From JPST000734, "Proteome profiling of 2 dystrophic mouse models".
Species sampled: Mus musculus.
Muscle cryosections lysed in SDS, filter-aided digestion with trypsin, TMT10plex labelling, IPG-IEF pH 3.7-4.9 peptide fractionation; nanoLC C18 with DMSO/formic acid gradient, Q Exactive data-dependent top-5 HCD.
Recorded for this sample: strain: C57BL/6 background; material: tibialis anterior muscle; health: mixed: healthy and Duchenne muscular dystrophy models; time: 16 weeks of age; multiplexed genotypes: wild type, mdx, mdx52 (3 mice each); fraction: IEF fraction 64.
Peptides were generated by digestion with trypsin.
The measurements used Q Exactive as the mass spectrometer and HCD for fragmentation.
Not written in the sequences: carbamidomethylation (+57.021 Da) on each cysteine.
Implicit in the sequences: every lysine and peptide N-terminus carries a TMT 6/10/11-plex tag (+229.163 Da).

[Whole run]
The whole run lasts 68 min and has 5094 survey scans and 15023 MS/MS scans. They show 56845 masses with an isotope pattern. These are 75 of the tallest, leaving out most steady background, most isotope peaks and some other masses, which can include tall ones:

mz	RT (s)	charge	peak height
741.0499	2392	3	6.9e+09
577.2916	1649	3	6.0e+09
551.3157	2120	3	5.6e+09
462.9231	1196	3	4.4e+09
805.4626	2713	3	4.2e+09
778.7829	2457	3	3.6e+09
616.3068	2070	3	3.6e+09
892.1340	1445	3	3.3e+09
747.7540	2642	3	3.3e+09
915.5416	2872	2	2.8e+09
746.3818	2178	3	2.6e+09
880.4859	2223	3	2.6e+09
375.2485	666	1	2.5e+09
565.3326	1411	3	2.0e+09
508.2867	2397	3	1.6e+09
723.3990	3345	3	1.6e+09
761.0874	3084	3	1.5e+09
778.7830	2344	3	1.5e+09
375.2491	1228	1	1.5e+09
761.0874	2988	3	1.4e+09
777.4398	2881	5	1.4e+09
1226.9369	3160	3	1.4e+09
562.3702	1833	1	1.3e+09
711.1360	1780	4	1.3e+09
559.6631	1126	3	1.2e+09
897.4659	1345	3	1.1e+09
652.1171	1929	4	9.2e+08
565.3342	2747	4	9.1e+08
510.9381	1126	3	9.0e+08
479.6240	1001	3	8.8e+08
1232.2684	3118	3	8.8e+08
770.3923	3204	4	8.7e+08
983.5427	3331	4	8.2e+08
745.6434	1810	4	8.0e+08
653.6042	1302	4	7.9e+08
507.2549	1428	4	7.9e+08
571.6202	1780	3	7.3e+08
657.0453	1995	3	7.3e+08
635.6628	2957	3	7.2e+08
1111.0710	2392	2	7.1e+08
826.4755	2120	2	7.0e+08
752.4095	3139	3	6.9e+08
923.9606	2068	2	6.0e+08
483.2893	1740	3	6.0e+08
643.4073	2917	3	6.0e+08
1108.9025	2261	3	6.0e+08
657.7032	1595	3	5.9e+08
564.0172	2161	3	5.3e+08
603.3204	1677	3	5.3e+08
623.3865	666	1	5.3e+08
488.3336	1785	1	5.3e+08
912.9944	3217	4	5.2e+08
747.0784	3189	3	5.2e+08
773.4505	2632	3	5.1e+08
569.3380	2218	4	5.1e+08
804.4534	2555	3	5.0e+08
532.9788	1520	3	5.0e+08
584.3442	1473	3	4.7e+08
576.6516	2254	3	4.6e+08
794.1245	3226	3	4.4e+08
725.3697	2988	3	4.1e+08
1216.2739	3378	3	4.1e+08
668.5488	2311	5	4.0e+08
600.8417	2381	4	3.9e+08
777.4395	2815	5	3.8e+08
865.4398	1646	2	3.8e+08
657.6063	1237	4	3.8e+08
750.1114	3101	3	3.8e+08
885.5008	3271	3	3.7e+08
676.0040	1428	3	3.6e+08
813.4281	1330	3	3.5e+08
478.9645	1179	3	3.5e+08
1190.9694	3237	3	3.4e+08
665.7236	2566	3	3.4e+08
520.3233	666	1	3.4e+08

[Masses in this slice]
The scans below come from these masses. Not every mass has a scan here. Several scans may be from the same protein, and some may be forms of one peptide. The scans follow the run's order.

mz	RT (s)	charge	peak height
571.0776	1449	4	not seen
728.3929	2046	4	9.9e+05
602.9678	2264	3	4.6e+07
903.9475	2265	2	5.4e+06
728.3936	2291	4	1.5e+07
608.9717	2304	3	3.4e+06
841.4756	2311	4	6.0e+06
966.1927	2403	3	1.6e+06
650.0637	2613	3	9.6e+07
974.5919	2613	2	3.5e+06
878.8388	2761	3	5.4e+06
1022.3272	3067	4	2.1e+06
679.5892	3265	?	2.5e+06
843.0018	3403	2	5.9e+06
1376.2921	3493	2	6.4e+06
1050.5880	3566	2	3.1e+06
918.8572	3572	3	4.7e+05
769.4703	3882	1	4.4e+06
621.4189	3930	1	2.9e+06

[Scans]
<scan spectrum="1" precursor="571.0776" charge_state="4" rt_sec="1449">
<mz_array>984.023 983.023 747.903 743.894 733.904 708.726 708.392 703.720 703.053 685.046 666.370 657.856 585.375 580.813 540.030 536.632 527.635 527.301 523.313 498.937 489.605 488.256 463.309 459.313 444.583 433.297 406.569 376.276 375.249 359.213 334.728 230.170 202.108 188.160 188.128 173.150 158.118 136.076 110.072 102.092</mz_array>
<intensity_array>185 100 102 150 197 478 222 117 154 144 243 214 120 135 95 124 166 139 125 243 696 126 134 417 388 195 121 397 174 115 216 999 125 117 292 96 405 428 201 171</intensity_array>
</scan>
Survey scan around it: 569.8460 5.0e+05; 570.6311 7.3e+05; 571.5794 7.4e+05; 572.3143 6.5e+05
Call: EEGKEEW(ox)EKGK
Probability correct: 40%
Not ruled out: other (60%)
Identified fragments:
  230.170 tag ion
  376.276 y1
  433.297 y2
  580.813 b6(2+)
  488.256 b2
  359.213 b1

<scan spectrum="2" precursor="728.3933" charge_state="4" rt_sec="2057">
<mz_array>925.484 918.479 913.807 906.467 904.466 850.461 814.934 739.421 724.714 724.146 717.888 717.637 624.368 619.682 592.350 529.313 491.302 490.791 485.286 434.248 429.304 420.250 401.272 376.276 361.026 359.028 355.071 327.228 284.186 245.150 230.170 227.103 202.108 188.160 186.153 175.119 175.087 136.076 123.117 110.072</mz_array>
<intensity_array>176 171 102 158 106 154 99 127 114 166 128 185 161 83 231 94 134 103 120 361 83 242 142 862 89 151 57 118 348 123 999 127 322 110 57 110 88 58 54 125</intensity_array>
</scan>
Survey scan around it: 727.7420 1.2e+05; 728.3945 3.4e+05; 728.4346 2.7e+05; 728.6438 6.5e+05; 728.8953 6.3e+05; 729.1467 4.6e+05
Call: GRPTPEITW(ox)SKEEGEFTDK
Probability correct: 35%
Not ruled out: other (65%)
Identified fragments:
  230.170 tag ion
  376.276 y1
  434.248 b6(2+)
  592.350 y3
  925.484 y6
  624.368 b4-17
  906.467 y11-18(2+)
  850.461 b6-17
  491.302 y2
  739.421 y4
  724.714 b15(3+)
  490.791 b7(2+)
  619.682 b12(3+)

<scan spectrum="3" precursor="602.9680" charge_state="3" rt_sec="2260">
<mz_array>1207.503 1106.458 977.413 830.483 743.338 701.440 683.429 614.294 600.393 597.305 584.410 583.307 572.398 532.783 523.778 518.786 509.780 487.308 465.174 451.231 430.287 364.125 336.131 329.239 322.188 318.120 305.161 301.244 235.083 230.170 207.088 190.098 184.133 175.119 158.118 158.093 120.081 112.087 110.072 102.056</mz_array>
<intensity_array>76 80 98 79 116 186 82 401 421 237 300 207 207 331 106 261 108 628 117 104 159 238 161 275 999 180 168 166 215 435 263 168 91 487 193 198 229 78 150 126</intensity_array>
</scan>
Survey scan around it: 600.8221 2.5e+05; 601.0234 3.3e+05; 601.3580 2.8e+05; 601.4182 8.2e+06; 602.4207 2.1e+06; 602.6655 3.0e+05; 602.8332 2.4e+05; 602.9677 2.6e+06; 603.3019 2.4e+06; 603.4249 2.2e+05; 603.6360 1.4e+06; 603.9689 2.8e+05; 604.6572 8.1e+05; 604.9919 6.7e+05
Call: VTGLTED(-h2o)HEYEFR
Probability correct: 90%
Not ruled out: none close
Identified fragments:
  322.188 y2
  487.308 b3
  175.119 y1
  230.170 tag ion
  600.393 b4
  614.294 y4
  532.783 b8(2+)
  329.239 b1
  207.088 internal D(-h2o)H-28
  364.125 internal ED(-h2o)H
  597.305 b9(2+)
  120.081 Imm-F
  235.083 internal D(-h2o)H
  572.398 a4
  158.093 y1-17
  701.440 b5
  305.161 y2-17
  301.244 a1
  430.287 b2
  110.072 Imm-H
  102.056 Imm-E
  465.174 internal TED(-h2o)H
  743.338 y5
  523.778 b8-18(2+)
  451.231 y3
  977.413 y7
  683.429 b5-18
  1106.458 y8
  830.483 b6
  112.087 Imm-R-17
  1207.503 y9

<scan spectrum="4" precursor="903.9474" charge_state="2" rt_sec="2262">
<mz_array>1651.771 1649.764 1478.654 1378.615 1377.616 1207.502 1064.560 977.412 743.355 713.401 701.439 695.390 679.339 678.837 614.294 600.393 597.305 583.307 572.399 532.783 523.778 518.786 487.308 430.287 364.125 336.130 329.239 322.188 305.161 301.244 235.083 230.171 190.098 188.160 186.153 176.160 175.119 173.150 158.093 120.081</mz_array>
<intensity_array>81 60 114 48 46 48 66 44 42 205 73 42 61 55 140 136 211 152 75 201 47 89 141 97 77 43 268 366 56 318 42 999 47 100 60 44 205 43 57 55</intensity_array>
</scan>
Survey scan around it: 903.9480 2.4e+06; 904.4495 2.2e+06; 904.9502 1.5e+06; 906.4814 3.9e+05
Same neutral mass as scan 3, in a different charge state and at about the same time. Recurring here: scan 3's b5, b8(2+), b9(2+), y1, y2, y4, y7 and y9.
Call: VTGLTED(-h2o)HEYEFR
Probability correct: 85%
Not ruled out: other (15%)
Identified fragments:
  230.171 tag ion
  322.188 y2
  301.244 a1
  329.239 b1
  597.305 b9(2+)
  175.119 y1
  532.783 b8(2+)
  487.308 b3
  614.294 y4
  600.393 b4
  1478.654 y12
  430.287 b2
  364.125 internal ED(-h2o)H
  572.399 a4
  701.439 b5
  1064.560 b8
  679.339 b10(2+) isotope
  158.093 y1-17
  305.161 y2-17
  678.837 b10(2+)
  120.081 Imm-F
  1378.615 y11 isotope
  1207.502 y9
  523.778 b8-18(2+)
  1377.616 y11
  977.412 y7
  235.083 internal D(-h2o)H
  743.355 b11(2+)

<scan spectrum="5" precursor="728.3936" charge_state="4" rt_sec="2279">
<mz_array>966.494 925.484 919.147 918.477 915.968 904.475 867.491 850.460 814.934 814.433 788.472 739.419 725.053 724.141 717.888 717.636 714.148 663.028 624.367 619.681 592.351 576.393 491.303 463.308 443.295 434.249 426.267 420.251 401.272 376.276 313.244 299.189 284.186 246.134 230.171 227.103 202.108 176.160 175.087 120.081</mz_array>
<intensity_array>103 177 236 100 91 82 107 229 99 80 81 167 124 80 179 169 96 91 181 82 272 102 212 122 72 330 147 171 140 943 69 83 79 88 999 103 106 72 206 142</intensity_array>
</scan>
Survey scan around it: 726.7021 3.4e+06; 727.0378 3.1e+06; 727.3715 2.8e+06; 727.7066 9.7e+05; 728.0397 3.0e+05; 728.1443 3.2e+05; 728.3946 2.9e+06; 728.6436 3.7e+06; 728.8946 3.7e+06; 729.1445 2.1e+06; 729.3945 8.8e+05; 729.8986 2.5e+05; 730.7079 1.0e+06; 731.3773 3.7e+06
Call: GRPTPEITW(ox)SKEEGEFTDK
Probability correct: 70%
Not ruled out: other (30%)
Identified fragments:
  230.171 tag ion
  376.276 y1
  434.249 b6(2+)
  592.351 y3
  850.460 b6-17
  491.303 y2
  624.367 b4-17
  925.484 y6
  739.419 y4
  426.267 b2-17
  120.081 Imm-F
  867.491 b6
  227.103 internal PE
  814.934 y10(2+) isotope
  619.681 b12(3+)
  724.141 p-17(4+)
  814.433 y10(2+)
  443.295 b2

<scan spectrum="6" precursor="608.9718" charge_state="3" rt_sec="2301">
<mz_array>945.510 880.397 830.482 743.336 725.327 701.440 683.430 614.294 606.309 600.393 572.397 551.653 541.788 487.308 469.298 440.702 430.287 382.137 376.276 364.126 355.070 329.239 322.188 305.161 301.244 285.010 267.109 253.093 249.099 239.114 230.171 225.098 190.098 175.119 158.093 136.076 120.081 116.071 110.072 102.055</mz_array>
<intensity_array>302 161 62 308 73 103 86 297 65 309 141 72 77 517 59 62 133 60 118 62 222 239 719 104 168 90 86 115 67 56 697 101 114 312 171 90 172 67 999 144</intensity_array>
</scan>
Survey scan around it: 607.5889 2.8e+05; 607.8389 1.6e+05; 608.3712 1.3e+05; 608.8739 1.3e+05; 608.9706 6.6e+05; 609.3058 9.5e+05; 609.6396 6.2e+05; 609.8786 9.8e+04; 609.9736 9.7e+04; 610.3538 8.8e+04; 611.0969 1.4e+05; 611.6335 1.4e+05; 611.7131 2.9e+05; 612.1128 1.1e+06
Compared with scan 3, the neutral mass is about 18.01 Da heavier. The peaks in common include that scan's b3, b4, b5, b6, y1, y2, y4 and y5. Shifted by that mass, divided by the ion's charge: that scan's b8(2+) to 541.788, b9(2+) to 606.309.
Call: VTGLTEDHEYEFR
Probability correct: 99%
Not ruled out: none close
Identified fragments:
  110.072 Imm-H
  322.188 y2
  230.171 tag ion
  487.308 b3
  175.119 y1
  600.393 b4
  743.336 y5
  945.510 b7
  614.294 y4
  329.239 b1
  120.081 Imm-F
  158.093 y1-17
  301.244 a1
  880.397 y6
  102.055 Imm-E
  572.397 a4
  430.287 b2
  253.093 internal DH
  305.161 y2-17
  701.440 b5
  225.098 internal DH-28
  136.076 Imm-Y
  267.109 internal HE
  683.430 b5-18
  541.788 b8(2+)
  725.327 y5-18
  249.099 internal HE-18
  606.309 b9(2+)
  440.702 y6(2+)
  364.126 internal EDH-18
  830.482 b6
  382.137 internal EDH
  469.298 b3-18
  239.114 internal HE-28

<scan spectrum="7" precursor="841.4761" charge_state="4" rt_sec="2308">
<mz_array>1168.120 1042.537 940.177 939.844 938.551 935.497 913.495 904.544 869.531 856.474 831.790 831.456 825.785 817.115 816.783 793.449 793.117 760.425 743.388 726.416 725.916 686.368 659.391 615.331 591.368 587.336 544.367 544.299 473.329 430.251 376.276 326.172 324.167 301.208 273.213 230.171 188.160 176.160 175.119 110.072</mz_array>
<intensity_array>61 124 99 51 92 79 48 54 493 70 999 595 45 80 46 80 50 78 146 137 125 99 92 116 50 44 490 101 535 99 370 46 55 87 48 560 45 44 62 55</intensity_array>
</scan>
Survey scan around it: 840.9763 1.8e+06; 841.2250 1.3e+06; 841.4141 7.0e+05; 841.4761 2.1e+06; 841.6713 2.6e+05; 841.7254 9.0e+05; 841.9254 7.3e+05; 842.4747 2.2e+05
Call: AENAAGIGEPSRATPPTKAVDPIDAPK via the M+2 peak
Probability correct: 99%
Not ruled out: none close
Identified fragments:
  831.790 b21(3+) isotope
  831.456 b21(3+)
  230.171 tag ion
  473.329 y2
  869.531 y6
  544.367 y3
  376.276 y1
  743.388 b6
  1042.537 b9
  615.331 b4
  544.299 b3
  686.368 b5
  940.177 b24(3+) isotope
  430.251 b2
  659.391 y4
  301.208 b1
  793.449 b20(3+) isotope
  856.474 b7
  939.844 b24(3+)
  793.117 b20(3+)
  913.495 b8
  273.213 a1
  326.172 internal DPI
  587.336 a4

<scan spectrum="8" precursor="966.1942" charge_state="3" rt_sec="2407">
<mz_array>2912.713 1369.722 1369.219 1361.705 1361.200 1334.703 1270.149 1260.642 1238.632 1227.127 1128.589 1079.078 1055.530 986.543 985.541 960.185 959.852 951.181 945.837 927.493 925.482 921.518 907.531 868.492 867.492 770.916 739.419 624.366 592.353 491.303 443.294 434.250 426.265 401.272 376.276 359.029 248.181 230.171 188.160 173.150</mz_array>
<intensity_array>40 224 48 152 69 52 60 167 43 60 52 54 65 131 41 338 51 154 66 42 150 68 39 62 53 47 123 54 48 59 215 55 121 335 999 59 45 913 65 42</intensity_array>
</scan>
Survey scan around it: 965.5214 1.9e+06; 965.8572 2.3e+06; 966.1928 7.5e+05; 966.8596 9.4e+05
Call: GRPTPEITWSKEEGEFTDK via the M+2 peak
Probability correct: 99%
Not ruled out: none close
Identified fragments:
  376.276 y1
  230.171 tag ion
  960.185 p-17(3+) isotope
  443.294 b2
  925.482 y6
  739.419 y4
  426.265 b2-17
  868.492 b6 isotope
  491.303 y2
  434.250 b6(2+)
  624.366 b4-17
  867.492 b6
  959.852 p-17(3+)
  592.353 y3
  770.916 y9(2+)
  985.541 b13(2+)

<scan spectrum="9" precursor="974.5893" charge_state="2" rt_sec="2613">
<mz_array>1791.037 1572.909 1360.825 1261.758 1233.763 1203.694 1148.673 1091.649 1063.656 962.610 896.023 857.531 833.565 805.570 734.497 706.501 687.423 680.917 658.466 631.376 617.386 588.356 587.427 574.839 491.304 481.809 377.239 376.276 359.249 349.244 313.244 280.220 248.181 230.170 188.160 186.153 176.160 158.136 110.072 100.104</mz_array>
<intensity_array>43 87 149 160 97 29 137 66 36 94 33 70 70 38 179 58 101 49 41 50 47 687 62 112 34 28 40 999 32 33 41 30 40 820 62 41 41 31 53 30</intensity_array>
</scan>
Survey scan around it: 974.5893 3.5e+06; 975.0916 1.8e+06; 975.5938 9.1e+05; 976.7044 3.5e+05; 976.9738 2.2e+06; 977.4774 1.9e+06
Call: FKVEEGIVPDK
Probability correct: 99%
Not ruled out: none close
Identified fragments:
  376.276 y1
  230.170 tag ion
  588.356 y3
  734.497 b2
  1261.758 b7
  1360.825 b8
  1148.673 b6
  574.839 b6(2+)
  687.423 y4
  1233.763 a7
  962.610 b4
  1572.909 b10
  833.565 b3
  857.531 y6
  1091.649 b5
  706.501 a2
  631.376 b7(2+)
  680.917 b8(2+)
  377.239 b1
  805.570 a3
  1063.656 a5
  491.304 y2
  349.244 a1
  359.249 y1-17

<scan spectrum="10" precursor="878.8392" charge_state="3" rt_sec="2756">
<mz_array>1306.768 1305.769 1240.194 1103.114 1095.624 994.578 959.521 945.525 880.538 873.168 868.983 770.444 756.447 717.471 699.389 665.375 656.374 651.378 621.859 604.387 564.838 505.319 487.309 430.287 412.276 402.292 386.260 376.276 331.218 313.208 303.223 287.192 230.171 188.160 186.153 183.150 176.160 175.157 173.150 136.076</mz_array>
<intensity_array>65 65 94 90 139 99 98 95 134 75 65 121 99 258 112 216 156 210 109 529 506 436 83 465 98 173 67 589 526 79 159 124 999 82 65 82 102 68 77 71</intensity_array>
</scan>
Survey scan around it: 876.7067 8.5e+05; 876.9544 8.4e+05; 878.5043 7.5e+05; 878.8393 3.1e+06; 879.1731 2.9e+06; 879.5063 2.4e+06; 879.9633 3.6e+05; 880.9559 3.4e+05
Call: TVPEKDGGSPITNYIVEK
Probability correct: 99%
Not ruled out: none close
Identified fragments:
  230.171 tag ion
  376.276 y1
  604.387 y3
  331.218 b1
  564.838 b6(2+)
  430.287 b2
  505.319 y2
  717.471 y4
  665.375 b9(2+)
  402.292 a2
  303.223 a1
  1095.624 y7
  880.538 y5
  770.444 b11(2+)
  699.389 internal PEKD
  621.859 b8(2+)
  994.578 y6
  412.276 b2-18
  959.521 b14(2+)
  1103.114 y16(2+)
  487.309 y2-18
  873.168 p-17(3+)
  136.076 Imm-Y
  868.983 b13-18(2+)
  1306.768 y9 isotope
  1305.769 y9

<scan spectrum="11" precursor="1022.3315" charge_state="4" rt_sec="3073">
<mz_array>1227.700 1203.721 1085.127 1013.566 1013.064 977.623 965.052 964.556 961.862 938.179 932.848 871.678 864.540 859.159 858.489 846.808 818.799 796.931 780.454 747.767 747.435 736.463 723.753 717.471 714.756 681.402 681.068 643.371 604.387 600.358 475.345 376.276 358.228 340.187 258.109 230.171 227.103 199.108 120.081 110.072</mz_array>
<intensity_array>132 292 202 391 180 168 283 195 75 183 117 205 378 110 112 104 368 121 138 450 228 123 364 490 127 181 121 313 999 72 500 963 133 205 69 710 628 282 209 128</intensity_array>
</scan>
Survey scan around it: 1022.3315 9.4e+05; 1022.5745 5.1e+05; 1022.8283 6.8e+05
Call: no peptide assigned

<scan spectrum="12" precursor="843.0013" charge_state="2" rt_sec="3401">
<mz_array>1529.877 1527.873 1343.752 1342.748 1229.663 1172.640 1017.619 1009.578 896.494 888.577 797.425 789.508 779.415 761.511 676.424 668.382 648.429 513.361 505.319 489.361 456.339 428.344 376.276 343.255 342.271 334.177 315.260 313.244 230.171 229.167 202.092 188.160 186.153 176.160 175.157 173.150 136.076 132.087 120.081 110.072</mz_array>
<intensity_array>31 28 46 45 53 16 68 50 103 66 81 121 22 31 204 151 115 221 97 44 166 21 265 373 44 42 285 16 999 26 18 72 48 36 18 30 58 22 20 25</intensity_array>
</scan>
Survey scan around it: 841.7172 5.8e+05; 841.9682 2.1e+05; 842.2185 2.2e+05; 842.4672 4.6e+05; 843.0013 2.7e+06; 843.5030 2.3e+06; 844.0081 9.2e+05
Call: ILGYIVEYQ(deam)K
Probability correct: 99%
Not ruled out: none close
Identified fragments:
  230.171 tag ion
  343.255 b1
  315.260 a1
  376.276 y1
  513.361 b3
  676.424 b4
  456.339 b2
  668.382 y3
  789.508 b5
  648.429 a4
  896.494 y5
  505.319 y2
  797.425 y4
  1017.619 b7
  888.577 b6
  136.076 Imm-Y
  1229.663 y8
  1009.578 y6
  1343.752 y9 isotope
  1342.748 y9
  334.177 internal LGY
  761.511 a5
  779.415 y4-18
  428.344 a2
  1172.640 y7

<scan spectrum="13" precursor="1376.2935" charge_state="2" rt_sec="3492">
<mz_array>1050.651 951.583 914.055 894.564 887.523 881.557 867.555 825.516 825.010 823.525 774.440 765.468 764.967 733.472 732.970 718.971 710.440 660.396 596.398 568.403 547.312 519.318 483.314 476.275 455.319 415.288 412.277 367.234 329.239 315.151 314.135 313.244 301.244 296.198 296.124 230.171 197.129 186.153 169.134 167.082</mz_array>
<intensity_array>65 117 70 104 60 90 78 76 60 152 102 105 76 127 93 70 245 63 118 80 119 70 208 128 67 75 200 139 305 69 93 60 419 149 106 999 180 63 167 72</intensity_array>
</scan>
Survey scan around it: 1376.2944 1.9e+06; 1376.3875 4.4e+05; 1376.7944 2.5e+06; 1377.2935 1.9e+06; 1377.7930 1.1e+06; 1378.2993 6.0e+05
Call: VM(ox)AINLAGVGKPSLPSEPVVALD
Probability correct: 75%
Not ruled out: other (25%)
Identified fragments:
  230.171 tag ion
  301.244 a1
  329.239 b1
  710.440 b5-64
  483.314 b3-64
  412.277 b2-64
  823.525 b6-64
  296.198 internal PVV
  367.234 internal PVVA
  476.275 b2
  547.312 b3
  596.398 b4-64
  951.583 b8-64
  296.124 internal PSE-18
  765.468 b11(2+) isotope
  894.564 b7-64
  774.440 b5
  314.135 internal PSE
  764.967 b11(2+)
  519.318 a3
  1050.651 b9-64
  660.396 b4
  887.523 b6

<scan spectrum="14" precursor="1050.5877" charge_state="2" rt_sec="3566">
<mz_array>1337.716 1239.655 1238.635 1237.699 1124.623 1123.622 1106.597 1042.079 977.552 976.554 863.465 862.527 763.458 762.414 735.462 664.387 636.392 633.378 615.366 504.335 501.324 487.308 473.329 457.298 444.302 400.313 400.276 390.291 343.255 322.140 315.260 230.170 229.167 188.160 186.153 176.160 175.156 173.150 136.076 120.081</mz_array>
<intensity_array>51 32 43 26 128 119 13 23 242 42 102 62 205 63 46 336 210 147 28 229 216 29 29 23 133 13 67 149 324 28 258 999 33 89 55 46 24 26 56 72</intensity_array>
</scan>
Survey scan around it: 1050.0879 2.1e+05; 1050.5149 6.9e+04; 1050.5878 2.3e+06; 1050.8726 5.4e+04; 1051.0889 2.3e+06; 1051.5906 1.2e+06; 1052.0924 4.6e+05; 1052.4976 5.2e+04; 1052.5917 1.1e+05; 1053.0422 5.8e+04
Call: unassigned

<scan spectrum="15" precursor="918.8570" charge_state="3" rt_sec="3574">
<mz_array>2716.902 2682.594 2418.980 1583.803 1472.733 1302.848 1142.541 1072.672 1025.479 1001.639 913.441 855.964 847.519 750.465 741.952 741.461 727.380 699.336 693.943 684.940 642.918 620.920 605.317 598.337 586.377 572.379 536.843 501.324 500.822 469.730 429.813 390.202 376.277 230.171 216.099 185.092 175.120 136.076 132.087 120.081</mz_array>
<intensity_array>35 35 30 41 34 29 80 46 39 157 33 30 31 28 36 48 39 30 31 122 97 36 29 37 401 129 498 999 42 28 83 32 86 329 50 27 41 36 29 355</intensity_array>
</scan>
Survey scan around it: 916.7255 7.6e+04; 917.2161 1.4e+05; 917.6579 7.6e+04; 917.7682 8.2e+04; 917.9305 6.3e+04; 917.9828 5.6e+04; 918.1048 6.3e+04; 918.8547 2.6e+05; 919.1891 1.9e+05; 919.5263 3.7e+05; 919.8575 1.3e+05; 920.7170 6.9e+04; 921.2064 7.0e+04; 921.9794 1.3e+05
Call: VKSLDAVITNLTQGEEYLFR
Probability correct: 99%
Not ruled out: none close
Identified fragments:
  501.324 b5(2+)
  536.843 b6(2+)
  586.377 b7(2+)
  120.081 Imm-F
  230.171 tag ion
  1001.639 b5
  642.918 b8(2+)
  1142.541 y9
  216.099 internal TN
  741.461 b10-18(2+)
  1072.672 b6
  1583.803 y13
  175.120 y1
  727.380 y5
  598.337 y4
  136.076 Imm-Y
  741.952 b10-17(2+)
  913.441 y7
  750.465 b10(2+)

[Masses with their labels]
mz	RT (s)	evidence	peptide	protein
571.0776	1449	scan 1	EEGKEEW(ox)EKGK (only a guess)	Ttn, if the peptide is right
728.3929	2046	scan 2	GRPTPEITW(ox)SKEEGEFTDK (only a guess)	Ttn, if the peptide is right
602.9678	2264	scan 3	VTGLTED(-h2o)HEYEFR	Ttn
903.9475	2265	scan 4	VTGLTED(-h2o)HEYEFR	Ttn
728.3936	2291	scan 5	GRPTPEITW(ox)SKEEGEFTDK (uncertain)	Ttn, if the peptide is right
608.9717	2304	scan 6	VTGLTEDHEYEFR	Ttn
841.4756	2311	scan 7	AENAAGIGEPSRATPPTKAVDPIDAPK via the M+2 peak	Ttn
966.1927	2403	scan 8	GRPTPEITWSKEEGEFTDK via the M+2 peak	Ttn
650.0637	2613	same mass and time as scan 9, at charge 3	FKVEEGIVPDK	Ttn
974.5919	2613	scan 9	FKVEEGIVPDK	Ttn
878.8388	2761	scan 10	TVPEKDGGSPITNYIVEK	Ttn
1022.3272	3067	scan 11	not assigned	-
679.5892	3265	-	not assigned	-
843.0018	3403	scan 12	ILGYIVEYQ(deam)K	Ttn
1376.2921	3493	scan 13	VM(ox)AINLAGVGKPSLPSEPVVALD (uncertain)	Ttn, if the peptide is right
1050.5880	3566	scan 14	not assigned	-
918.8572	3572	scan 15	VKSLDAVITNLTQGEEYLFR	Ttn
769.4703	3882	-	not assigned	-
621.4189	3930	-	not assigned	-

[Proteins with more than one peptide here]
- Scans 3, 4, 6, 7, 8, 9, 10, 12 and 15: 7 peptides of Titin (Ttn, A2ASS6). These scans cover residues 15894-15911, 16133-16143, 16445-16471, 18933-18942, 24972-24991, 25669-25681 and 25839-25857 of its 35213 residues. Scans 1, 2, 5 and 13 may belong here too.